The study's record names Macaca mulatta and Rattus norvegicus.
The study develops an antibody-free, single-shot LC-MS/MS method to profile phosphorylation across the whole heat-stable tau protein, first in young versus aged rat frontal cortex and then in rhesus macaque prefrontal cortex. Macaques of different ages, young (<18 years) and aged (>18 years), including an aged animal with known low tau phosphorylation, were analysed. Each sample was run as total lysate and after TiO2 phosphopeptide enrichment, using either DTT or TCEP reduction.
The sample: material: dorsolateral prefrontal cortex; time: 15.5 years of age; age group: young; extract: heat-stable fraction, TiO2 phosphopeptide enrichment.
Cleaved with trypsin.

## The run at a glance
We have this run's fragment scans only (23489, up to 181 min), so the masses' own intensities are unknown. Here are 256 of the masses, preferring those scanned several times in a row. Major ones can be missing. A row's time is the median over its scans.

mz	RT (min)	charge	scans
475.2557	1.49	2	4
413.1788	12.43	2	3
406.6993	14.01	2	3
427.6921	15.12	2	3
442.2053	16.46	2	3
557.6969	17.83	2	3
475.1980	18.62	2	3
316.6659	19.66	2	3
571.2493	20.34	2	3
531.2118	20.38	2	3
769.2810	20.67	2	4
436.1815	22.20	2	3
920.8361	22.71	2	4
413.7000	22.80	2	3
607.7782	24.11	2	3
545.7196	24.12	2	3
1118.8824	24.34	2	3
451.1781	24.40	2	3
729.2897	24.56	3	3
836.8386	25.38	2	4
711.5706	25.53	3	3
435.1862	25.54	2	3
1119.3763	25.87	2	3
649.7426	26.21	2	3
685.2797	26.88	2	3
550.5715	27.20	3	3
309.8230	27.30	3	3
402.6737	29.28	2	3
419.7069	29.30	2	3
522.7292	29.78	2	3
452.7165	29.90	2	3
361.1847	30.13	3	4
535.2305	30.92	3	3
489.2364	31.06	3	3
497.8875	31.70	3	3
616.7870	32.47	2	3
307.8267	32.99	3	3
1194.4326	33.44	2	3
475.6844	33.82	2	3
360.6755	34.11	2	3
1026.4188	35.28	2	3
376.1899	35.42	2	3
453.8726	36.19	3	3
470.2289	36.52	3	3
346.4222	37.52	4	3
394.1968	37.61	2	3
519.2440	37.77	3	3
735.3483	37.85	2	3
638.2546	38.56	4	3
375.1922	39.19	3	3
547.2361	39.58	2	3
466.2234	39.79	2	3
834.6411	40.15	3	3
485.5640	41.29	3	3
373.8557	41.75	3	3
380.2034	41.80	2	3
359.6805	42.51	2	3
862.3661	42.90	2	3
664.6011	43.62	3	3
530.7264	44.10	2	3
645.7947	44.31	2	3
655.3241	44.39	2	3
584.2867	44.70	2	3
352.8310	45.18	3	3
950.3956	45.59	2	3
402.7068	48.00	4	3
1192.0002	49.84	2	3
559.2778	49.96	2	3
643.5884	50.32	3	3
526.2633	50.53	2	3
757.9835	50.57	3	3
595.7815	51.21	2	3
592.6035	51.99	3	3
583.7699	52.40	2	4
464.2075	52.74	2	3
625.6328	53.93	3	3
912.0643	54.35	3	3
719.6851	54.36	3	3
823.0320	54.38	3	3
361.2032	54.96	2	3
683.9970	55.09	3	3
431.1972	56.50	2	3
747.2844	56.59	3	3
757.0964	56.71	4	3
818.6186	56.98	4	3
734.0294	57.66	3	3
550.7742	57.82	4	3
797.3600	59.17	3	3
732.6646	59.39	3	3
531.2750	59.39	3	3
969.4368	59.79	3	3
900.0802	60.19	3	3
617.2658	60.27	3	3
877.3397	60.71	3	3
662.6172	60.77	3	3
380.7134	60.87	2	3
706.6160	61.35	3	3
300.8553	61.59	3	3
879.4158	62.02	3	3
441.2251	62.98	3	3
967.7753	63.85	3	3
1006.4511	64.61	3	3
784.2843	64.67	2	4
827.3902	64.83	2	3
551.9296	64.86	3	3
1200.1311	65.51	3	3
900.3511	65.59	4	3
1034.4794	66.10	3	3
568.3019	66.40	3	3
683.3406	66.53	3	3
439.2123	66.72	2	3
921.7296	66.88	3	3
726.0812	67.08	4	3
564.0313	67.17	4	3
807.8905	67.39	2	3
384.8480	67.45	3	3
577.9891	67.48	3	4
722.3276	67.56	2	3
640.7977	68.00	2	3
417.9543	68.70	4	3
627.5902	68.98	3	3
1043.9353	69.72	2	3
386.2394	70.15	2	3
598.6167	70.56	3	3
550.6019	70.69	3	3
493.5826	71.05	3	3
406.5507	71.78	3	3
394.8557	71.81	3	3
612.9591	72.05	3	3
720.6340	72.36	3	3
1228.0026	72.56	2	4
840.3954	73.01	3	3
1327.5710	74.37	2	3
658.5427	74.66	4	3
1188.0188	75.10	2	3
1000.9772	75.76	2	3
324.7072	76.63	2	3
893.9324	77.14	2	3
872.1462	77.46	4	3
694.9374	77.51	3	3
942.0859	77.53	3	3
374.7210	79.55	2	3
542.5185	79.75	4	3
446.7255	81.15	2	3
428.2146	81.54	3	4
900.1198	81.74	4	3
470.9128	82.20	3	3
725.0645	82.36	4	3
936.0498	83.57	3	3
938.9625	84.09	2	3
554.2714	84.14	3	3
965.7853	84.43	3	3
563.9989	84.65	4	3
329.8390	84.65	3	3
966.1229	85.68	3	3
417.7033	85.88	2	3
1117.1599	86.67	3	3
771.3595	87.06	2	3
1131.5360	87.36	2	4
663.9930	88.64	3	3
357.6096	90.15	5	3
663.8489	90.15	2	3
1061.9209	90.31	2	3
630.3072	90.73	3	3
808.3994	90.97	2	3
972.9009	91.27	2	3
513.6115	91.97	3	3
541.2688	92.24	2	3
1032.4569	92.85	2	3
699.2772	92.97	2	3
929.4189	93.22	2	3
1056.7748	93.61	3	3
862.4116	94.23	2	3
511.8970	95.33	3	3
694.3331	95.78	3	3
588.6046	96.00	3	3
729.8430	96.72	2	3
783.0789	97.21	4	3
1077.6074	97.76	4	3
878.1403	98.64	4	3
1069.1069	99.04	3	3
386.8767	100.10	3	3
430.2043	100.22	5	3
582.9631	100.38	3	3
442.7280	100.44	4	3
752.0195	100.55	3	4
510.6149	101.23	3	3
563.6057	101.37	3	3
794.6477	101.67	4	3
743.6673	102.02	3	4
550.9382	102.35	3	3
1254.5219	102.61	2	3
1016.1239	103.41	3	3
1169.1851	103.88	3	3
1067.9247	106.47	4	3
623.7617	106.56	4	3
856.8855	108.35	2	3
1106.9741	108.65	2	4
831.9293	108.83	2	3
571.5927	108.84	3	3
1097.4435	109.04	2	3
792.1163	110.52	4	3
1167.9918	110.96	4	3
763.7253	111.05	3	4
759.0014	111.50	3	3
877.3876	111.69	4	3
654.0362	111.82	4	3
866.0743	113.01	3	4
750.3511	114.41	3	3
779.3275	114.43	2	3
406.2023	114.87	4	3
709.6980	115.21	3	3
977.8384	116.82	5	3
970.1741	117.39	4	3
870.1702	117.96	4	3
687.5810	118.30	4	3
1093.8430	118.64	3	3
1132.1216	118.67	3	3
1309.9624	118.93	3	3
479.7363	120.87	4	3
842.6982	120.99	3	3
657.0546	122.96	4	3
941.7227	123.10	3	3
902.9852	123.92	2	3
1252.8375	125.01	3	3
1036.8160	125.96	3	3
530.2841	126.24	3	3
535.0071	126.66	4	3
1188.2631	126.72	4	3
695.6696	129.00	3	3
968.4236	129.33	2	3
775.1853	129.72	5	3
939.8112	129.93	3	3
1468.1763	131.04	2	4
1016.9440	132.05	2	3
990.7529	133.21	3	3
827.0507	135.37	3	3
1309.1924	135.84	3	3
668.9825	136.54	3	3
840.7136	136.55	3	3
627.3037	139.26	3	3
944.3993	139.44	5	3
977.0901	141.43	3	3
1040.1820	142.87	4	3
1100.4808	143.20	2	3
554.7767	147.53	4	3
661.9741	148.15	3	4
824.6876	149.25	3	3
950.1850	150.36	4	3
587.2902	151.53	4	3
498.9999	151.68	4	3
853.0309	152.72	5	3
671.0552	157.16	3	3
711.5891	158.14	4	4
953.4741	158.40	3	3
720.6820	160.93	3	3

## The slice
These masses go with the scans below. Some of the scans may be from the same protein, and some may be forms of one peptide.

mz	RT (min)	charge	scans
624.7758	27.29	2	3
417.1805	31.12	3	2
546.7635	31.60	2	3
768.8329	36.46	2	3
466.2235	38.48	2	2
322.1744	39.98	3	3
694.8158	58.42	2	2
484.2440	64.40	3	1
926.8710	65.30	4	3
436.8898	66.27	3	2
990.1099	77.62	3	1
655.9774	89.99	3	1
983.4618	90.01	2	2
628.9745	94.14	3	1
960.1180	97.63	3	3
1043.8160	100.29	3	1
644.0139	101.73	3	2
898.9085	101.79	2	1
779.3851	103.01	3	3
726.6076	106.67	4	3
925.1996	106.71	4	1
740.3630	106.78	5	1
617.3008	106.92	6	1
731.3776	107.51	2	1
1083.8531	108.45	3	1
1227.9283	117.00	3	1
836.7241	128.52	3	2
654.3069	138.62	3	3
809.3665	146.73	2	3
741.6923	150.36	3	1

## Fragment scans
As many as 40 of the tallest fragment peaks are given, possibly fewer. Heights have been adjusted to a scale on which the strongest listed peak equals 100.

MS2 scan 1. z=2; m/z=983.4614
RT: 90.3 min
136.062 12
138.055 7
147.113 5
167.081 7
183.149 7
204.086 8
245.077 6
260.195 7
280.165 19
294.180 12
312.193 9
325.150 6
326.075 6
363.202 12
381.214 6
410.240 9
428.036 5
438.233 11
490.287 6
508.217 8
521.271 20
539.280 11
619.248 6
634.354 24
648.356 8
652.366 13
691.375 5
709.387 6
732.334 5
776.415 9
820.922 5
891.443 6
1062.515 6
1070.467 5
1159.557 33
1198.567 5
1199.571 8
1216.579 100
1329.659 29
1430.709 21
Peak labels:
  147.11 y1
  260.20 y2
  490.29 y4
  648.36 y6
  776.42 y7
  891.44 y8
  1062.52 y10
  1159.56 y11
  1216.58 y12
  1329.66 y13
  1430.71 y14
  820.92 y16^2
  326.08 b3
  1198.57 y12-H2O
  325.15 b4-H3PO4
  438.23 b5-H3PO4
  539.28 b6-H3PO4
  619.25 b6-H2O
  652.37 b7-H3PO4
  732.33 b7-H2O
  709.39 b8-H3PO4
  294.18 int(PLT-H2O)
  312.19 int(PLT)
Putative peptide: TGS(ph)PLTIGPGNDQSATEIK
Conf.: 85%
Competing matches: T(ph)GSPLTIGPGNDQSATEIK [10%]
The site of the modification is ambiguous.
From: SH3-containing GRB2-like protein 3-interacting protein 1 (SGIP1, F7HM60)

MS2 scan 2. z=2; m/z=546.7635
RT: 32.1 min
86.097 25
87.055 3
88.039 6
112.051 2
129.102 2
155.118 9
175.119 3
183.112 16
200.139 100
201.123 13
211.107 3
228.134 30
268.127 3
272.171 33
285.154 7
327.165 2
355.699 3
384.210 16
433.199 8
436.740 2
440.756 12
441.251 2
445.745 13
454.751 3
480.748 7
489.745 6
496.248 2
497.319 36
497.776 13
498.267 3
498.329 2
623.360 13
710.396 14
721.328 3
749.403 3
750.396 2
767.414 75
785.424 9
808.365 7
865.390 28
Peak labels:
  175.12 y1
  272.17 y2
  497.32 y4
  808.37 y7
  865.39 y8
  433.20 y8^2
  489.75 y9^2
  228.13 b2
  285.15 b3
  623.36 y6-H3PO4
  710.40 y7-H3PO4
  355.70 y7-H3PO4^2
  767.41 y8-H3PO4
  384.21 y8-H3PO4^2
  440.76 y9-H3PO4^2
  211.11 b2-NH3
  268.13 b3-NH3
  87.06 a1
  200.14 a2
  497.78 parent-H3PO4^2
  86.10 imm(L/I)
Putative peptide: NLGSGS(ph)PKPR
Conf.: 99%
From: Dihydropyrimidinase-related protein 2 (DPYSL2, A0A1D5Q0K5)

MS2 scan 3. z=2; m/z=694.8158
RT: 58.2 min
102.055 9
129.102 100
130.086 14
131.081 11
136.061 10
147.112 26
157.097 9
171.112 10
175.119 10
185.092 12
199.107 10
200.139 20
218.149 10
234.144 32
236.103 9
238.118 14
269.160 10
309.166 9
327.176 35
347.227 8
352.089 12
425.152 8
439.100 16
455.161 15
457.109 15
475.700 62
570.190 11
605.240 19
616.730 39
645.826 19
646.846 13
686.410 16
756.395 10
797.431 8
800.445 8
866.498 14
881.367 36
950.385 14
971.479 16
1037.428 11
Peak labels:
  147.11 y1
  234.14 y2
  347.23 y3
  686.41 y6
  425.15 b3
  129.10 y1-H2O
  130.09 y1-NH3
  866.50 y8-H3PO4
  327.18 b3-H3PO4
  605.24 b5-H3PO4
  645.83 parent-H3PO4^2
  102.06 imm(E)
Putative peptide: RST(ph)PT(ph)PELISK
Conf.: 75%
Competing matches: RS(ph)TPT(ph)PELISK [25%]
The site of the modification is ambiguous.
From: SH3-containing GRB2-like protein 3-interacting protein 1 (SGIP1, F7HM60)

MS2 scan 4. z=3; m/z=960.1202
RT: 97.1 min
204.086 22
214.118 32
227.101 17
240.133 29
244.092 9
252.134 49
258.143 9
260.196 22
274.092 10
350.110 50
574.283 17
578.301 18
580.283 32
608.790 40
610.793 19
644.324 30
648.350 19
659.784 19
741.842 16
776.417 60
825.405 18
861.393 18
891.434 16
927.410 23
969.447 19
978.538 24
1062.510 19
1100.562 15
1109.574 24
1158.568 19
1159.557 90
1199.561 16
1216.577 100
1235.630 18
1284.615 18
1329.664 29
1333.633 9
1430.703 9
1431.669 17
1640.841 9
Compared with scan 1, this peptide measures about 912.43 Da heavier. Shared peaks include that scan's y6, y7, y8, y10, y11, y12, y13 and y14.
Peak labels:
  260.20 y2
  648.35 y6
  776.42 y7
  891.43 y8
  1062.51 y10
  1159.56 y11
  580.28 y11^2
  1216.58 y12
  608.79 y12^2
  1329.66 y13
  1430.70 y14
  1640.84 y16
  1158.57 y22^2
  1284.62 y24^2
  214.12 b2
  1199.56 y12-NH3
  1109.57 y22-H3PO4^2
  244.09 int(DQ)
  350.11 int(PAT(ph))
Putative peptide: NVPAT(ph)PPRTGS(ph)PLTIGPGNDQSATEIK
Conf.: 95%
Competing matches: NVPAT(ph)PPRT(ph)GSPLTIGPGNDQSATEIK [5%]
The site of the modification is ambiguous.
From: SH3-containing GRB2-like protein 3-interacting protein 1 (SGIP1, F7HM60)

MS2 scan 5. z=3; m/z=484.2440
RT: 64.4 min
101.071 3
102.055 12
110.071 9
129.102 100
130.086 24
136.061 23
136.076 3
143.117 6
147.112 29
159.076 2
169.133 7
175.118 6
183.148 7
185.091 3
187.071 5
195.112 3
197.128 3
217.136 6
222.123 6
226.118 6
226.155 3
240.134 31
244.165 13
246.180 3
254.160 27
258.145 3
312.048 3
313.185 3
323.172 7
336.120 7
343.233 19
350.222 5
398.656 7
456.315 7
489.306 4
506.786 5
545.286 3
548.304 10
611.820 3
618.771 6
Peak labels:
  147.11 y1
  246.18 y2
  343.23 y3
  456.32 y4
  350.22 y6^2
  506.79 y9^2
  258.15 b2
  129.10 y1-H2O
  130.09 y1-NH3
  548.30 y10-H3PO4^2
  240.13 b2-H2O
  102.06 a1
Putative peptide: EKT(ph)PSEDKLPVK
Conf.: 98%
From: Biorientation of chromosomes in cell division 1 like 1 (BOD1L1, A0A1D5QXB9)

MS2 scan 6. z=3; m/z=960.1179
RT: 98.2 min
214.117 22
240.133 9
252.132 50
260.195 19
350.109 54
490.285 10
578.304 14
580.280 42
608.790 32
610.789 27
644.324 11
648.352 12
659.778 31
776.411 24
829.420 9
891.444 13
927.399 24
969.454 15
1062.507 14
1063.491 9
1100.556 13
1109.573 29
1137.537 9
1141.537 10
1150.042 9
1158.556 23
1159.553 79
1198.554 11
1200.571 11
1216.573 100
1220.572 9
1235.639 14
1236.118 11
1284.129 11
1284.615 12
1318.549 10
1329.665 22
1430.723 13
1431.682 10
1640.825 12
The same precursor as scan 4. Recurring here: that scan's y11, y11^2, y12, y12^2, y13, y14, y16 and y22^2.
Peak labels:
  260.20 y2
  490.29 y4
  648.35 y6
  776.41 y7
  891.44 y8
  1062.51 y10
  1159.55 y11
  580.28 y11^2
  1216.57 y12
  608.79 y12^2
  1329.67 y13
  1430.72 y14
  1640.83 y16
  1158.56 y22^2
  214.12 b2
  1141.54 y11-H2O
  1198.55 y12-H2O
  1109.57 y22-H3PO4^2
  1150.04 y22-NH3^2
  1284.13 y25-H3PO4^2
  350.11 int(PAT(ph))
Putative peptide: NVPAT(ph)PPRTGS(ph)PLTIGPGNDQSATEIK
Conf.: 95%
Competing matches: NVPAT(ph)PPRT(ph)GSPLTIGPGNDQSATEIK [5%]
The site of the modification is ambiguous.
From: SH3-containing GRB2-like protein 3-interacting protein 1 (SGIP1, F7HM60)

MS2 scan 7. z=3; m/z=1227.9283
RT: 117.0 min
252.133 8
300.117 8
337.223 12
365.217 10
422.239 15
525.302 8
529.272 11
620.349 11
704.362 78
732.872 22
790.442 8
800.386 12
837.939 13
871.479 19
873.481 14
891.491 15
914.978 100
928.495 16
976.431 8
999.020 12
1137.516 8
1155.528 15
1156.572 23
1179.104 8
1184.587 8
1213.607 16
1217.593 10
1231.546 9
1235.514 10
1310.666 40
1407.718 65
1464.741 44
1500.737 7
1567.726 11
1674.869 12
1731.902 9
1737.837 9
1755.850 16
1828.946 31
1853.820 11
Peak labels:
  620.35 y6
  871.48 y9
  928.50 y10
  1213.61 y13
  1310.67 y14
  1407.72 y15
  704.36 y15^2
  1464.74 y16
  732.87 y16^2
  1674.87 y18
  837.94 y18^2
  1731.90 y19
  1828.95 y20
  914.98 y20^2
  999.02 y22^2
  1853.82 b18
  525.30 b5-H3PO4
  790.44 b8-H3PO4
  891.49 b9-H3PO4
  1500.74 b15-H3PO4
  1755.85 b18-H3PO4
  252.13 int(PGP)
  300.12 int(DSP)
  365.22 int(PGPL)
  422.24 int(PGPLG)
Putative peptide: EKVVS(ph)PPATPDNPADSPAPGPLGPPGPMGPPGPPGPPR
Conf.: 75%
Competing matches: EKVVSPPAT(ph)PDNPADSPAPGPLGPPGPMGPPGPPGPPR [10%]
The site of the modification is ambiguous.
From: SH3-containing GRB2-like protein 3-interacting protein 1 (SGIP1, F7HM60)

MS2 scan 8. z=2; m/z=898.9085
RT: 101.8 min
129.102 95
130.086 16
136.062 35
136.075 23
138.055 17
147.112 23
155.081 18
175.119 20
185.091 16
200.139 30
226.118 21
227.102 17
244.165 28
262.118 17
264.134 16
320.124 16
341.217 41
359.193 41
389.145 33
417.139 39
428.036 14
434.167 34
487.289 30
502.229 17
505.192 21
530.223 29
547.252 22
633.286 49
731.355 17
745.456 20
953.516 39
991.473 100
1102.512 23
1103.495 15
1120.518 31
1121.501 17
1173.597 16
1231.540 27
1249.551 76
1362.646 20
Peak labels: none made
Putative peptide: unidentified

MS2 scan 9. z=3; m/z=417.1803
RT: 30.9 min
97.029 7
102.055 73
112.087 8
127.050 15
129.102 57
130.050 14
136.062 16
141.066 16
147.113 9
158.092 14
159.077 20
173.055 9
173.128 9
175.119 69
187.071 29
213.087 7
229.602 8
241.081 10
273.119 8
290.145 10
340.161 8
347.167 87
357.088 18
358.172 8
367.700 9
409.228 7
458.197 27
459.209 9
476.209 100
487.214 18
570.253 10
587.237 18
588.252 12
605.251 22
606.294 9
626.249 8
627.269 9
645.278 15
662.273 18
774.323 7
Peak labels:
  175.12 y1
  290.15 y2
  347.17 y3
  476.21 y4
  605.25 y5
  662.27 y6
  173.06 b2
  358.17 b4
  487.21 b5
  645.28 b7
  774.32 b8
  158.09 y1-NH3
  273.12 y2-NH3
  458.20 y4-H2O
  229.60 y4-H2O^2
  587.24 y5-H2O
  340.16 b4-H2O
  570.25 b6-H2O
  627.27 b7-H2O
  141.07 int(TG-H2O)
  159.08 int(TG)
  187.07 int(GE)
  102.06 imm(E)
  112.09 imm(R-NH3)
Putative peptide: GDKGETGEQ(deam)GDR
Conf.: 99%
From: Collagen alpha-1(I) chain preproprotein (COL1A1, F7BJV7)

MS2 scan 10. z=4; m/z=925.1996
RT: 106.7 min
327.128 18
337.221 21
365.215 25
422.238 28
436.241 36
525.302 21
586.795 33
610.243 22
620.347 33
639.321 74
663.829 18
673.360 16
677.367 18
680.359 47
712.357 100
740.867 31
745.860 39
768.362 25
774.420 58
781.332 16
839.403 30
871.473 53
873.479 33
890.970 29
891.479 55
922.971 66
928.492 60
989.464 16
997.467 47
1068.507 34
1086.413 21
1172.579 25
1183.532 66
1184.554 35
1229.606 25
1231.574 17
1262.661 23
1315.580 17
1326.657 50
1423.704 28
Peak labels:
  620.35 y6
  677.37 y7
  774.42 y8
  871.47 y9
  436.24 y9^2
  928.49 y10
  1172.58 y12
  586.80 y12^2
  1229.61 y13
  1326.66 y14
  663.83 y14^2
  1423.70 y15
  712.36 y15^2
  740.87 y16^2
  922.97 y20^2
  989.46 b9
  1315.58 b12
  1262.66 y14-CH4SO
  680.36 y15-CH4SO^2
  890.97 y20-CH4SO^2
  525.30 b5-H3PO4
  891.48 b9-H3PO4
  1068.51 b10-H2O
  1183.53 b11-H2O
  327.13 int(PDN)
  365.22 int(PGPL)
  422.24 int(PGPLG)
  610.24 int(PDNPAD)
Putative peptide: EKVVS(ph)PPATPDNPADSPAPGPLGPPGPM(ox)GPPGPPGPPR
Conf.: 85%
From: SH3-containing GRB2-like protein 3-interacting protein 1 (SGIP1, F7HM60)

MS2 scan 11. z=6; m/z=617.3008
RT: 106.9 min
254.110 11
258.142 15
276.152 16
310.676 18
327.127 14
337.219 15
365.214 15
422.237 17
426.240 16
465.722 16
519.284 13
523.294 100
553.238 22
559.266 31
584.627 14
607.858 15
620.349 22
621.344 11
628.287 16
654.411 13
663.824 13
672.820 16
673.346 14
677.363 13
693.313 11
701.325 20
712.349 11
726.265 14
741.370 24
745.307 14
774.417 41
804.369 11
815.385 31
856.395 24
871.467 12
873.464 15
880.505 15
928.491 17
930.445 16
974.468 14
Peak labels:
  426.24 y4
  523.29 y5
  620.35 y6
  310.68 y6^2
  677.36 y7
  774.42 y8
  871.47 y9
  928.49 y10
  663.82 y14^2
  712.35 y15^2
  258.14 b2
  327.13 int(PDN)
  365.21 int(PGPL)
  422.24 int(PGPLG)
  519.28 int(PGPLGP)
  553.24 int(PPGPM(ox)G)
Putative peptide: EKVVS(ph)PPATPDNPADSPAPGPLGPPGPM(ox)GPPGPPGPPR at M+1
Conf.: 45%
Competing matches: EKVVSPPAT(ph)PDNPADSPAPGPLGPP(ox)GPMGPPGPPGPPR at M+1 [20%]; EKVVSPPAT(ph)PDNPADSPAPGPLGPPGPM(ox)GPPGPPGPPR at M+1 [15%]; EKVVSPPATPDNPADS(ph)PAPGPLGPPGPM(ox)GPPGPPGPPR at M+1 [5%]
The site of the modification is ambiguous.
From: SH3-containing GRB2-like protein 3-interacting protein 1 (SGIP1, F7HM60)

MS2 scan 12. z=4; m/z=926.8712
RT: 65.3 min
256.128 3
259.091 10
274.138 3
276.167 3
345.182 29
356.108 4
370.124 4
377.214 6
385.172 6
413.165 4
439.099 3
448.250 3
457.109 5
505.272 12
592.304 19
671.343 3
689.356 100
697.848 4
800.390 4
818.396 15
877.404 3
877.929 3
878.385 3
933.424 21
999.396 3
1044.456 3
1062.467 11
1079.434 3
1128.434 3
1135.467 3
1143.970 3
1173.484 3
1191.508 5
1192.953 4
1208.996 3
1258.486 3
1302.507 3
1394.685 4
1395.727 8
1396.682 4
Peak labels:
  276.17 y2
  377.21 y3
  448.25 y4
  505.27 y5
  592.30 y6
  689.36 y7
  345.18 y7^2
  818.40 y8
  933.42 y9
  1062.47 y10
  1191.51 y11
  274.14 b3
  999.40 b17^2
  1128.43 b19^2
  1192.95 b20^2
  671.34 y7-H2O
  800.39 y8-H2O
  1044.46 y10-H2O
  256.13 b3-H2O
  385.17 b4-H2O
  1143.97 b20-H3PO4^2
  259.09 int(EE)
  413.17 int(PAED)
Putative peptide: SVSEPAEDKKEQES(ph)DEEEEEEEEDEPSGATTR
Conf.: 65%
Competing matches: SVS(ph)EPAEDKKEQESDEEEEEEEEDEPSGATTR [15%]; S(ph)VSEPAEDKKEQESDEEEEEEEEDEPSGATTR [5%]
The site of the modification is ambiguous.
From: Biorientation of chromosomes in cell division 1 like 1 (BOD1L1, A0A1D5QXB9)

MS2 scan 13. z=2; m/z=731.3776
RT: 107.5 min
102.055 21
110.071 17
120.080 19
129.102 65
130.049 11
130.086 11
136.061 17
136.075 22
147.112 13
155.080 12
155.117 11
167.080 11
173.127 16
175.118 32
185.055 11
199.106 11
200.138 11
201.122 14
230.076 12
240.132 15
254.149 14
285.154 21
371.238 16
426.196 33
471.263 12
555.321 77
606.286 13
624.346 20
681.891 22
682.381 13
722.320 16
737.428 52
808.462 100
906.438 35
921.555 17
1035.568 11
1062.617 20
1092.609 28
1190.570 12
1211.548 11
Peak labels:
  175.12 y1
  371.24 y3
  555.32 y5
  722.32 y6
  906.44 y8
  624.35 y6-H3PO4
  737.43 y7-H3PO4
  808.46 y8-H3PO4
  921.56 y9-H3PO4
  1092.61 y11-H3PO4
  254.15 b3-H2O
  426.20 b5-NH3
  682.38 parent-H3PO4^2
  173.13 int(SI-CO)
  201.12 int(SI)
  285.15 int(IGN)
Putative peptide: ASIGNIALS(ph)PSPVR
Conf.: 98%
From: SH3-containing GRB2-like protein 3-interacting protein 1 (SGIP1, F7HM60)

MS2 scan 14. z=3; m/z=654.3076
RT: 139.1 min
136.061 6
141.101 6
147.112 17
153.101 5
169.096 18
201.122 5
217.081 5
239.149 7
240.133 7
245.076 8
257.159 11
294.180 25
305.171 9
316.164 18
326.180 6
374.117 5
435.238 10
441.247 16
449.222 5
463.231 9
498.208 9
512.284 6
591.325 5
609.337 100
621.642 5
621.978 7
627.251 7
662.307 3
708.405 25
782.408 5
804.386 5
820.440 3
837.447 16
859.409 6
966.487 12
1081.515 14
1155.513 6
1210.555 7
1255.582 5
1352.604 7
Peak labels:
  147.11 y1
  294.18 y2
  441.25 y3
  512.28 y4
  609.34 y5
  305.17 y5^2
  708.41 y6
  837.45 y7
  966.49 y8
  1081.52 y9
  1210.56 y10
  257.16 b2
  498.21 b9^2
  627.25 b11^2
  239.15 b2-H2O
  240.13 b2-NH3
  326.18 b3-H3PO4
  782.41 b8-H3PO4
  449.22 b9-H3PO4^2
  1155.51 b11-H3PO4
  621.64 parent-H3PO4^3
  141.10 int(PA-CO)
  169.10 int(PA)
  217.08 int(ED-CO)
  245.08 int(ED)
  316.16 int(PAF)
  374.12 int(EDE)
  463.23 int(PAFF)
  621.98 parent-H3PO4^3+i
Putative peptide: KQS(ph)GKAAEDEEVPAFFK
Conf.: 99%
From: Dihydropyrimidinase-related protein 2 (DPYSL2, A0A1D5Q0K5)

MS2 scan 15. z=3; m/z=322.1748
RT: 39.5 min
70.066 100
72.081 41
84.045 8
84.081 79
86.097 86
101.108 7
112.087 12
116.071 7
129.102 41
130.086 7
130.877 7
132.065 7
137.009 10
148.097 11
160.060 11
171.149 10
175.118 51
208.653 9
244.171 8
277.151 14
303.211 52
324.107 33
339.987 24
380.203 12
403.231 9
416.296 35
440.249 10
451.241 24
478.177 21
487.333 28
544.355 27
Peak labels:
  175.12 y1
  303.21 y2
  416.30 y3
  208.65 y3^2
  487.33 y4
  244.17 y4^2
  544.36 y5
  324.11 b2
  478.18 b4
  380.20 b4-H3PO4
  451.24 b5-H3PO4
  70.07 imm(P)
  84.08 imm(K-NH3)
  86.10 imm(L/I)
  101.11 imm(K)
  112.09 imm(R-NH3)
Putative peptide: RS(ph)PGAIKR
Conf.: 99%
From: SH3-containing GRB2-like protein 3-interacting protein 1 (SGIP1, F7HM60)

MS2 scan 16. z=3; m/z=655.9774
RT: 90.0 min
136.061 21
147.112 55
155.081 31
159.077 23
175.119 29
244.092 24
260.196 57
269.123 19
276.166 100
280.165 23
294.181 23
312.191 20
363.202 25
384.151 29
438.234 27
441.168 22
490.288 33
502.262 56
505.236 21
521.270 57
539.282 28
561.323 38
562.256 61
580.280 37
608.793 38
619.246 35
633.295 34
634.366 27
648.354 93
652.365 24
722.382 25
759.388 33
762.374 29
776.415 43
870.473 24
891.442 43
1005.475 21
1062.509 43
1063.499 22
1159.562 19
The same neutral mass as scan 1, at another charge and at about the same time. Shared peaks include that scan's y1, y2, y4, y6, y7, y8, y10 and y11.
Peak labels:
  147.11 y1
  260.20 y2
  490.29 y4
  561.32 y5
  648.35 y6
  776.42 y7
  891.44 y8
  1005.48 y9
  1062.51 y10
  1159.56 y11
  580.28 y11^2
  608.79 y12^2
  159.08 b2
  759.39 y7-NH3
  438.23 b5-H3PO4
  539.28 b6-H3PO4
  619.25 b6-H2O
  652.37 b7-H3PO4
  155.08 int(GP)
  244.09 int(DQ)
  269.12 int(PGN)
  294.18 int(PLT-H2O)
  312.19 int(PLT)
  384.15 int(PGND)
Putative peptide: TGS(ph)PLTIGPGNDQSATEIK
Conf.: 95%
From: SH3-containing GRB2-like protein 3-interacting protein 1 (SGIP1, F7HM60)

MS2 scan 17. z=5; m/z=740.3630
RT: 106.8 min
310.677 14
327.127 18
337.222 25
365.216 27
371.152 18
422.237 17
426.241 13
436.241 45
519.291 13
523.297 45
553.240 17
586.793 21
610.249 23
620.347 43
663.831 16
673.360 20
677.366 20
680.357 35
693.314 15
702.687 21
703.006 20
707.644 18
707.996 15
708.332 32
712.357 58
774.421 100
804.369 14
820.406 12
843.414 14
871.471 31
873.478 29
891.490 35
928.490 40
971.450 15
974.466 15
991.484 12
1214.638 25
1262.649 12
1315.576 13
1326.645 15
Same neutral mass as scan 10, at another charge and at about the same time. Shared peaks include that scan's y8, y9, y9^2, y10, y12^2, y14, y14^2 and y15^2.
Peak labels:
  426.24 y4
  523.30 y5
  620.35 y6
  310.68 y6^2
  677.37 y7
  774.42 y8
  871.47 y9
  436.24 y9^2
  928.49 y10
  586.79 y12^2
  1326.65 y14
  663.83 y14^2
  712.36 y15^2
  1315.58 b12
  1262.65 y14-CH4SO
  680.36 y15-CH4SO^2
  891.49 b9-H3PO4
  971.45 b9-H2O
  327.13 int(PDN)
  365.22 int(PGPL)
  371.15 int(PADS)
  422.24 int(PGPLG)
  519.29 int(PGPLGP)
  553.24 int(PPGPM(ox)G)
Putative peptide: EKVVS(ph)PPATPDNPADSPAPGPLGPPGPM(ox)GPPGPPGPPR
Conf.: 85%
From: SH3-containing GRB2-like protein 3-interacting protein 1 (SGIP1, F7HM60)

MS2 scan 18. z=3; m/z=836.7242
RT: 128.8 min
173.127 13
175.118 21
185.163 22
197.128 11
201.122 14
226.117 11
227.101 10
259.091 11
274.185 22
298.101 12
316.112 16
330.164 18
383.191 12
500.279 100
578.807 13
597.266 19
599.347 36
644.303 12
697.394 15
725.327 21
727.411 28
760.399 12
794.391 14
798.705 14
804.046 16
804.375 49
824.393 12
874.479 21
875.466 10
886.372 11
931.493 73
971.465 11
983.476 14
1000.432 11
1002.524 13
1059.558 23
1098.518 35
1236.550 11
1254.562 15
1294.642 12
Peak labels:
  175.12 y1
  274.19 y2
  500.28 y4
  599.35 y5
  727.41 y6
  874.48 y7
  931.49 y8
  1002.52 y9
  1059.56 y10
  578.81 y11^2
  983.48 b9
  1098.52 b10
  1254.56 b12-H3PO4
  185.16 a2
  804.05 parent-H3PO4^3
  197.13 int(VP)
  226.12 int(PGA)
  227.10 int(PE)
Putative peptide: VITTHTSGWDSS(ph)PGAGFQVPEVR
Conf.: 80%
Competing matches: VITTHTSGWDS(ph)SPGAGFQVPEVR [15%]
The site of the modification is ambiguous.
From: MAP6 domain-containing protein 1 (MAP6D1, H9FZZ6)

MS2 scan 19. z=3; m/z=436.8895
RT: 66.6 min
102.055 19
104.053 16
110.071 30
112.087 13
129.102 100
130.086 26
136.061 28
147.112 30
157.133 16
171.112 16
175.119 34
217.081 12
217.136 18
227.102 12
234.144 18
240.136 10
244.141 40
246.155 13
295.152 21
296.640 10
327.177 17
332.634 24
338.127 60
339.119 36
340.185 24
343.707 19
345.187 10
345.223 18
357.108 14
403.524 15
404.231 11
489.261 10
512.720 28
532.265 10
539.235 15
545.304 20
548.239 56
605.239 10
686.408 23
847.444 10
Peak labels:
  147.11 y1
  234.14 y2
  686.41 y6
  343.71 y6^2
  244.14 b2
  345.19 b3
  129.10 y1-H2O
  130.09 y1-NH3
  327.18 b3-H2O
  605.24 b5-H2O
  404.23 parent-H3PO4^3
  340.19 int(PEL)
  102.06 imm(E)
  112.09 imm(R-NH3)
Putative peptide: RSTPT(ph)PELISK
Conf.: 80%
Competing matches: RST(ph)PTPELISK [20%]
The site of the modification is ambiguous.
From: SH3-containing GRB2-like protein 3-interacting protein 1 (SGIP1, F7HM60)

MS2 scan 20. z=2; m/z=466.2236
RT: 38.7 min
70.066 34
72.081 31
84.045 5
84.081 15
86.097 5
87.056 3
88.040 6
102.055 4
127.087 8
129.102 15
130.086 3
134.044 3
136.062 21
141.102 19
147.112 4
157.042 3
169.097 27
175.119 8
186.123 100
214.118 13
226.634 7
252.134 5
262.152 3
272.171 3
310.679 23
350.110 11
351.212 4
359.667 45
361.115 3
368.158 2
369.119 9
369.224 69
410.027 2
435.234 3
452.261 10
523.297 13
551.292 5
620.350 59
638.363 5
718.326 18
Peak labels:
  175.12 y1
  272.17 y2
  369.22 y3
  718.33 y6
  359.67 y6^2
  214.12 b2
  351.21 y3-H2O
  452.26 y4-H3PO4
  226.63 y4-H3PO4^2
  523.30 y5-H3PO4
  262.15 y5-H3PO4^2
  620.35 y6-H3PO4
  310.68 y6-H3PO4^2
  87.06 a1
  186.12 a2
  141.10 int(PA-CO)
  169.10 int(PA)
  350.11 int(PAT(ph))
  70.07 imm(P)
  72.08 imm(V)
Putative peptide: NVPAT(ph)PPR
Conf.: 99%
From: SH3-containing GRB2-like protein 3-interacting protein 1 (SGIP1, F7HM60)

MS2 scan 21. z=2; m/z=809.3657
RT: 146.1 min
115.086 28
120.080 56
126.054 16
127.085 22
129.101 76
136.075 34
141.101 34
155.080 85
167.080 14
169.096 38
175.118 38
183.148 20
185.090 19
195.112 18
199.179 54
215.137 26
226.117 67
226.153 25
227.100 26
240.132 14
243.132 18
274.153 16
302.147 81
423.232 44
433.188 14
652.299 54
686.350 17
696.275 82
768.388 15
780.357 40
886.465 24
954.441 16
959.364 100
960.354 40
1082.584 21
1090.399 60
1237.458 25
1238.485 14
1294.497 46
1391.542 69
Peak labels: none made
Putative peptide: not identified

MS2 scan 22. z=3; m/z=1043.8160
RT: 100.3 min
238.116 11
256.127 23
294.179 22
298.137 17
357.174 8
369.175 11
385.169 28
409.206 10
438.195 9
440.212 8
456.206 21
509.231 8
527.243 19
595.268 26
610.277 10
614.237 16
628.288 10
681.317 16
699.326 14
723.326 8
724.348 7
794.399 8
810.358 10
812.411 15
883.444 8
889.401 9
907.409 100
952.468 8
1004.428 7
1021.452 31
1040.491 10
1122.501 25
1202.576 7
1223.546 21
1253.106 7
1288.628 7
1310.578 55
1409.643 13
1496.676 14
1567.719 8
Peak labels:
  294.18 y2
  409.21 y3
  595.27 y5
  298.14 y5^2
  723.33 y6
  810.36 y7
  907.41 y8
  1021.45 y9
  1122.50 y10
  1223.55 y11
  1310.58 y12
  1409.64 y13
  1496.68 y14
  1567.72 y15
  1040.49 y20^2
  256.13 b3
  385.17 b4
  456.21 b5
  527.24 b6
  628.29 b7
  699.33 b8
  812.41 b9
  883.44 b10
  889.40 y8-H2O
  1004.43 y9-NH3
  1202.58 y24-H3PO4^2
  1253.11 y25-H3PO4^2
  1288.63 y26-H3PO4^2
  238.12 b3-H2O
  438.20 b5-H2O
  509.23 b6-H2O
  610.28 b7-H2O
  681.32 b8-H2O
  794.40 b9-H2O
  952.47 b11-H3PO4
  357.17 a4
  369.18 int(PAEA)
  440.21 int(PAEAA)
  614.24 int(PSQGED)
Putative peptide: SPAEAATALAS(ph)PKSEAASVSTTNPSQGEDFK
Conf.: 95%
From: Neural cell adhesion molecule 1 (NCAM1, A0A1D5R867)

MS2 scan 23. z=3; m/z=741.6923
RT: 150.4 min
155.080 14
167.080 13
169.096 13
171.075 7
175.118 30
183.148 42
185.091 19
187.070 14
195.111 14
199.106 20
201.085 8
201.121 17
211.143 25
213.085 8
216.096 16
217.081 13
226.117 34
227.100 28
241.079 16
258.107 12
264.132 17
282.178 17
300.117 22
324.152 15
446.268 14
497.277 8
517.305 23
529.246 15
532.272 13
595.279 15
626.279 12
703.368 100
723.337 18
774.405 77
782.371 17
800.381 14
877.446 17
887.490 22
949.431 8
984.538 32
Peak labels:
  175.12 y1
  446.27 y4
  517.31 y5
  703.37 y7
  774.41 y8
  887.49 y9
  984.54 y10
  216.10 b3
  723.34 b8-H3PO4
  167.08 int(SP-H2O)
  183.15 int(PL-CO)
  185.09 int(SP)
  187.07 int(GE)
  195.11 int(PP)
  201.09 int(EA)
  201.12 int(IS)
  211.14 int(PL)
  258.11 int(AGE)
  282.18 int(PLA)
Putative peptide: AGSPFS(ph)PPPFSSPLAGEAAISR
Conf.: 60%
Competing matches: AGSPFSPPPFSS(ph)PLAGEAAISR [20%]; AGSPFSPPPFS(ph)SPLAGEAAISR [5%]
The site of the modification is ambiguous.
From: PDZ and LIM domain protein 2 (PDLIM2, F7A2X3)

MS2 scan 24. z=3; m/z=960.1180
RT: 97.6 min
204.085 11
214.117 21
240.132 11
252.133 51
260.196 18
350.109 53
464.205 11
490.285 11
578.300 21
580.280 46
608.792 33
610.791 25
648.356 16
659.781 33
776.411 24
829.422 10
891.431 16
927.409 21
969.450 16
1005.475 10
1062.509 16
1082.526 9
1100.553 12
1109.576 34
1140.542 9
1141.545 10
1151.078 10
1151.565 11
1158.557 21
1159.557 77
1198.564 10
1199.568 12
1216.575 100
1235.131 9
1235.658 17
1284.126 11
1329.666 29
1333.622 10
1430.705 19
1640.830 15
The same precursor as scan 6. Shared peaks include scan 6's y11, y11^2, y12, y12^2, y13, y14, y16 and y22^2.
Peak labels:
  260.20 y2
  490.29 y4
  648.36 y6
  776.41 y7
  891.43 y8
  1005.48 y9
  1062.51 y10
  1159.56 y11
  580.28 y11^2
  1216.58 y12
  608.79 y12^2
  1329.67 y13
  1430.71 y14
  1640.83 y16
  1158.56 y22^2
  214.12 b2
  1141.55 y11-H2O
  1198.56 y12-H2O
  1109.58 y22-H3PO4^2
  1284.13 y25-H3PO4^2
  350.11 int(PAT(ph))
  1199.57 y12-H2O+i
Putative peptide: NVPAT(ph)PPRTGS(ph)PLTIGPGNDQSATEIK
Conf.: 90%
Competing matches: NVPAT(ph)PPRT(ph)GSPLTIGPGNDQSATEIK [5%]
The site of the modification is ambiguous.
From: SH3-containing GRB2-like protein 3-interacting protein 1 (SGIP1, F7HM60)

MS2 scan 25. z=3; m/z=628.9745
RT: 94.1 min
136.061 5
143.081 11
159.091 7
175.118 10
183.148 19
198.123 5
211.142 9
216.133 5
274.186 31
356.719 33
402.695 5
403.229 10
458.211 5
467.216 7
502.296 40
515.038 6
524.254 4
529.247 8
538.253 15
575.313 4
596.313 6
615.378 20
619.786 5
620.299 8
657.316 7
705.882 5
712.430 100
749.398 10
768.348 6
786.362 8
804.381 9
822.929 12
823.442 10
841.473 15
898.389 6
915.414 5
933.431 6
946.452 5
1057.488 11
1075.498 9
Peak labels:
  175.12 y1
  274.19 y2
  403.23 y3
  502.30 y4
  615.38 y5
  712.43 y6
  356.72 y6^2
  841.47 y7
  143.08 b2
  620.30 b6
  705.88 y12-H3PO4^2
  749.40 y13-H3PO4^2
  822.93 y14-H3PO4^2
  946.45 b9-H3PO4
  1075.50 b10-H3PO4
  538.25 b10-H3PO4^2
  596.31 parent-H3PO4^3
  183.15 int(PI-CO)
  198.12 int(SK-H2O)
  211.14 int(PI)
  216.13 int(SK)
Putative peptide: AAFSKDES(ph)KEPIVEVR
Conf.: 98%
From: Neural cell adhesion molecule 1 (NCAM1, A0A1D5R867)

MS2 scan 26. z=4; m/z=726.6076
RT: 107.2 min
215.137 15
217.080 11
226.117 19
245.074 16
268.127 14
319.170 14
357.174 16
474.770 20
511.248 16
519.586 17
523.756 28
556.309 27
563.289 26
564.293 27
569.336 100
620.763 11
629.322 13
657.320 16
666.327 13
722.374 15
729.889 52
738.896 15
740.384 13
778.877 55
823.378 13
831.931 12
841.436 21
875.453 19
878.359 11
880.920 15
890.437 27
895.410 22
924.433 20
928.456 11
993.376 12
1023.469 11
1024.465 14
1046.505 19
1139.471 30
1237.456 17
Peak labels: none made
Putative peptide: unknown

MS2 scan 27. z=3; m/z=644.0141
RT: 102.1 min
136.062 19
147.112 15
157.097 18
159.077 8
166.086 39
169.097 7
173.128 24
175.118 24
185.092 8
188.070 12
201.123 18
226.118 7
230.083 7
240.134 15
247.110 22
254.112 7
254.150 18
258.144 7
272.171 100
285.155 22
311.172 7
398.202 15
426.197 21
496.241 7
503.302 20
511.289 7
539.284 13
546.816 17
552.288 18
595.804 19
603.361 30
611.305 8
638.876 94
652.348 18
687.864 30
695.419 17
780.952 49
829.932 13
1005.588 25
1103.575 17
Peak labels:
  175.12 y1
  272.17 y2
  1103.58 y9
  552.29 y9^2
  595.80 y10^2
  652.35 y11^2
  687.86 y12^2
  159.08 b2
  829.93 b16^2
  1005.59 y9-H3PO4
  503.30 y9-H3PO4^2
  546.82 y10-H3PO4^2
  603.36 y11-H3PO4^2
  638.88 y12-H3PO4^2
  695.42 y13-H3PO4^2
  254.15 b3-H2O
  311.17 b4-H2O
  426.20 b5-NH3
  539.28 b6-NH3
  780.95 b16-H3PO4^2
  157.10 int(SP-CO)
  173.13 int(SI-CO)
  185.09 int(SP)
  201.12 int(SI)
  240.13 int(SIG-H2O)
  258.14 int(SIG)
  285.16 int(IGN)
Putative peptide: ASIGNIALSPSPVRKS(ph)PR
Conf.: 75%
Competing matches: ASIGNIALSPS(ph)PVRKSPR [10%]
The site of the modification is ambiguous.
From: SH3-containing GRB2-like protein 3-interacting protein 1 (SGIP1, F7HM60)

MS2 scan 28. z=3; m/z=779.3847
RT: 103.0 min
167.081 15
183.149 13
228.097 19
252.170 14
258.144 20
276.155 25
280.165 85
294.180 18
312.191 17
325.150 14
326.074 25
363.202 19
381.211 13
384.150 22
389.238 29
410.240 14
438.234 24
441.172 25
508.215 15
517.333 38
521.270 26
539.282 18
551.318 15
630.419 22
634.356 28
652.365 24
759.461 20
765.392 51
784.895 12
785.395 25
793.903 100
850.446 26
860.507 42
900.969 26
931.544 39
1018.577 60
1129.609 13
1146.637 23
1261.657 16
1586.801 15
Relative to scan 16, this peptide measures about 370.22 Da heavier. Shifted by that mass: that scan's y1 to 517.33 (y4 here), y2 to 630.42 (y5 here), y4 to 860.51 (y7 here), y5 to 931.54 (y8 here), y6 to 1018.58 (y9 here).
Peak labels:
  276.16 y2
  389.24 y3
  517.33 y4
  630.42 y5
  759.46 y6
  860.51 y7
  931.54 y8
  1018.58 y9
  1146.64 y10
  1261.66 y11
  765.39 y14^2
  1586.80 y15
  793.90 y15^2
  850.45 y16^2
  900.97 y17^2
  326.07 b3
  258.14 y2-H2O
  1129.61 y10-NH3
  784.90 y15-H2O^2
  785.40 y15-NH3^2
  228.10 b3-H3PO4
  325.15 b4-H3PO4
  438.23 b5-H3PO4
  539.28 b6-H3PO4
  652.37 b7-H3PO4
  294.18 int(PLT-H2O)
  312.19 int(PLT)
  384.15 int(PGND)
Putative peptide: TGS(ph)PLTIGPGNDQSATEIKIEK
Conf.: 95%
From: SH3-containing GRB2-like protein 3-interacting protein 1 (SGIP1, F7HM60)

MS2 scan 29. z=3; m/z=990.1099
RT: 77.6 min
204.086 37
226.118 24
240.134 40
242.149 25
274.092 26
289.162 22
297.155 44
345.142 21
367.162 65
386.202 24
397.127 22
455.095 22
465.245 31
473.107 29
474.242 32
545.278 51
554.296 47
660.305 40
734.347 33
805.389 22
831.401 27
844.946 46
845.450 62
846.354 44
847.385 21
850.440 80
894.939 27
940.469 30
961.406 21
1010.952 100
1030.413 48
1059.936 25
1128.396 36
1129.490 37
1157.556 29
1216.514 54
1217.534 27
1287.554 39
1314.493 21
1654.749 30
Peak labels:
  474.24 y6
  545.28 y7
  660.31 y8
  1314.49 y14
  1059.94 y23^2
  386.20 b4
  554.30 b6
  850.44 b9
  1030.41 y12-H2O
  1129.49 y13-H2O
  1216.51 y14-H3PO4
  1287.55 y15-H3PO4
  1654.75 y19-H3PO4
  1010.95 y23-H3PO4^2
  240.13 b3-H2O
  465.25 b5-H2O
  226.12 int(QP)
  242.15 int(LQ)
  297.16 int(QPA)
  367.16 int(PPGD)
Putative peptide: GSLQPAPAQPPGDPAAQAS(ph)VSN(deam)GEDAGGGAGR
Conf.: 90%
From: Ubiquitin domain-containing protein UBFD1 (UBFD1, H9FX70)

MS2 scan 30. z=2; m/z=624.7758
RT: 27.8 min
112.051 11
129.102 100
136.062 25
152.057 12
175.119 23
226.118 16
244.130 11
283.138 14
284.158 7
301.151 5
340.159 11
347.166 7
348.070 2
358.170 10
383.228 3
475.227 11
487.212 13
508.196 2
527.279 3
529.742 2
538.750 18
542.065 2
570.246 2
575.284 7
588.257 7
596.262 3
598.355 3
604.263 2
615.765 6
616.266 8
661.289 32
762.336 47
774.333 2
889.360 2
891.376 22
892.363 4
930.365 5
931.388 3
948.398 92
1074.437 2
Relative to scan 9, the neutral mass is about 0.98 Da lighter. Shared peaks include scan 9's b4, b5, b8, y1 and y3. Shifted by that mass: that scan's y4 to 475.23, y5 to 604.26, y6 to 661.29.
Peak labels:
  175.12 y1
  347.17 y3
  475.23 y4
  604.26 y5
  661.29 y6
  762.34 y7
  891.38 y8
  948.40 y9
  538.75 y10^2
  596.26 y11^2
  301.15 b3
  358.17 b4
  487.21 b5
  588.26 b6
  774.33 b8
  1074.44 b11
  529.74 y10-H2O^2
  283.14 b3-H2O
  340.16 b4-H2O
  570.25 b6-H2O
  615.77 parent-H2O^2
  616.27 parent-NH3^2
  244.13 int(DK)
Putative peptide: GDKGETGEQGDR
Conf.: 99%
From: Collagen alpha-1(I) chain preproprotein (COL1A1, F7BJV7)

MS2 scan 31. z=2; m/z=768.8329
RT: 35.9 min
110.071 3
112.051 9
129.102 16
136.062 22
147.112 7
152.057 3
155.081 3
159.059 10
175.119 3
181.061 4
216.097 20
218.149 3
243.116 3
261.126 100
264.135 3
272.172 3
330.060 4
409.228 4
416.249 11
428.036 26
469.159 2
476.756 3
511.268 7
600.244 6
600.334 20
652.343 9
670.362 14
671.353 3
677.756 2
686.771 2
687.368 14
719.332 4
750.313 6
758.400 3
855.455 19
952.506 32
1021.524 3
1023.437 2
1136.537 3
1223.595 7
Peak labels:
  147.11 y1
  218.15 y2
  416.25 y4
  600.33 y6
  687.37 y7
  758.40 y8
  855.46 y9
  952.51 y10
  476.76 y10^2
  216.10 b2
  129.10 y1-H2O
  1021.52 y11-H3PO4
  511.27 y11-H3PO4^2
  1223.60 y13-H3PO4
  1023.44 b11-H3PO4
Putative peptide: SQSDS(ph)PPASPSPTAK
Conf.: 99%
From: Protein phosphatase 1, regulatory subunit 12B (Ppp1r12b, A0A8I6GIK9, Rattus norvegicus)

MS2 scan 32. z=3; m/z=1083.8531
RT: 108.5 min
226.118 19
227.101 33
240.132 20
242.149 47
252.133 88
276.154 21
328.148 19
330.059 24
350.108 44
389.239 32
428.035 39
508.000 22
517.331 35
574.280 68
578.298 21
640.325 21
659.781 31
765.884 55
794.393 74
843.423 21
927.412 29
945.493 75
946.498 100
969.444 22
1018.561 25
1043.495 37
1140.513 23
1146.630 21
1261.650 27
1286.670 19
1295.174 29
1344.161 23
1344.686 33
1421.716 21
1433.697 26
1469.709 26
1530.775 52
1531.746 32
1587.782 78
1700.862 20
Against scan 4, this peptide measures about 371.20 Da heavier. Shifted by that mass, divided by the ion's charge: scan 4's y10 to 1433.70 (y13 here), y11 to 1530.78 (y14 here), y11^2 to 765.88 (y14^2 here), y12 to 1587.78 (y15 here), y12^2 to 794.39 (y15^2 here).
Peak labels:
  276.15 y2
  389.24 y3
  517.33 y4
  1018.56 y9
  1146.63 y10
  1261.65 y11
  1433.70 y13
  1530.78 y14
  765.88 y14^2
  1587.78 y15
  794.39 y15^2
  1700.86 y16
  1344.16 y25^2
  1295.17 y25-H3PO4^2
  1469.71 y28-H3PO4^2
  1140.51 b11-H2O
  350.11 int(PAT(ph))
Putative peptide: NVPAT(ph)PPRTGSPLT(ph)IGPGN(deam)DQSATEIKIEK
Conf.: 90%
From: SH3-containing GRB2-like protein 3-interacting protein 1 (SGIP1, F7HM60)

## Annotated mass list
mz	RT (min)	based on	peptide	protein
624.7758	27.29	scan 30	GDKGETGEQGDR	COL1A1
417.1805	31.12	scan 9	GDKGETGEQ(deam)GDR	COL1A1
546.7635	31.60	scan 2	NLGSGS(ph)PKPR	DPYSL2
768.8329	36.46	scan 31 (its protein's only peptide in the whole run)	SQSDS(ph)PPASPSPTAK	Ppp1r12b (rests on one peptide)
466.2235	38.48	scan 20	NVPAT(ph)PPR	SGIP1
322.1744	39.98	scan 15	RS(ph)PGAIKR	SGIP1
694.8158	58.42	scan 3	RST(ph)PT(ph)PELISK (site uncertain)	SGIP1
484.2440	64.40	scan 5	EKT(ph)PSEDKLPVK	BOD1L1
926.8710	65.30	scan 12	SVSEPAEDKKEQES(ph)DEEEEEEEEDEPSGATTR (site uncertain)	BOD1L1
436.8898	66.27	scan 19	RSTPT(ph)PELISK (site uncertain)	SGIP1
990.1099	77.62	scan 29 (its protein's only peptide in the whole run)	GSLQPAPAQPPGDPAAQAS(ph)VSN(deam)GEDAGGGAGR	UBFD1 (rests on one peptide)
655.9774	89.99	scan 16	TGS(ph)PLTIGPGNDQSATEIK	SGIP1
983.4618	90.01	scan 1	TGS(ph)PLTIGPGNDQSATEIK (site uncertain)	SGIP1
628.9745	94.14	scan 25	AAFSKDES(ph)KEPIVEVR	NCAM1
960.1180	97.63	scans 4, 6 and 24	NVPAT(ph)PPRTGS(ph)PLTIGPGNDQSATEIK (site uncertain)	SGIP1
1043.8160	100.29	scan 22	SPAEAATALAS(ph)PKSEAASVSTTNPSQGEDFK	NCAM1
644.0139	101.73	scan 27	ASIGNIALSPSPVRKS(ph)PR (site uncertain)	SGIP1
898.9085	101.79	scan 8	unknown	-
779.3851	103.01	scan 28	TGS(ph)PLTIGPGNDQSATEIKIEK	SGIP1
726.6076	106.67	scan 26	unknown	-
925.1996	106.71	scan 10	EKVVS(ph)PPATPDNPADSPAPGPLGPPGPM(ox)GPPGPPGPPR	SGIP1
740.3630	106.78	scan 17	EKVVS(ph)PPATPDNPADSPAPGPLGPPGPM(ox)GPPGPPGPPR	SGIP1
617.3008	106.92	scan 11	EKVVS(ph)PPATPDNPADSPAPGPLGPPGPM(ox)GPPGPPGPPR at M+1 (site uncertain)	SGIP1
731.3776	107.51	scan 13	ASIGNIALS(ph)PSPVR	SGIP1
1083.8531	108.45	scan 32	NVPAT(ph)PPRTGSPLT(ph)IGPGN(deam)DQSATEIKIEK	SGIP1
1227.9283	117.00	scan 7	EKVVS(ph)PPATPDNPADSPAPGPLGPPGPMGPPGPPGPPR (site uncertain)	SGIP1
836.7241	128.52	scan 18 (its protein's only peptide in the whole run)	VITTHTSGWDSS(ph)PGAGFQVPEVR (site uncertain)	MAP6D1 (rests on one peptide)
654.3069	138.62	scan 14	KQS(ph)GKAAEDEEVPAFFK	DPYSL2
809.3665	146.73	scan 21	unknown	-
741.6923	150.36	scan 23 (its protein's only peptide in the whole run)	AGSPFS(ph)PPPFSSPLAGEAAISR (site uncertain)	PDLIM2 (rests on one peptide)

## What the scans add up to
- Scans 1, 3, 4, 6, 7, 10, 11, 13, 15, 16, 17, 19, 20, 24, 27, 28 and 32: 10 peptides of SH3-containing GRB2-like protein 3-interacting protein 1 (SGIP1, F7HM60). These scans cover residues 141-166, 178-188, 255-284 and 331-368 of its 828 residues.
- Scans 2 and 14: 2 peptides of Dihydropyrimidinase-related protein 2 (DPYSL2, A0A1D5Q0K5). These scans cover residues 5-31 of its 681 residues.
- Scans 5 and 12: 2 peptides of Biorientation of chromosomes in cell division 1 like 1 (BOD1L1, A0A1D5QXB9). These scans cover residues 729-740 and 2970-3001 of its 3048 residues.
- Scans 22 and 25: 2 peptides of Neural cell adhesion molecule 1 (NCAM1, A0A1D5R867). These scans cover residues 766-781 and 996-1026 of its 1119 residues.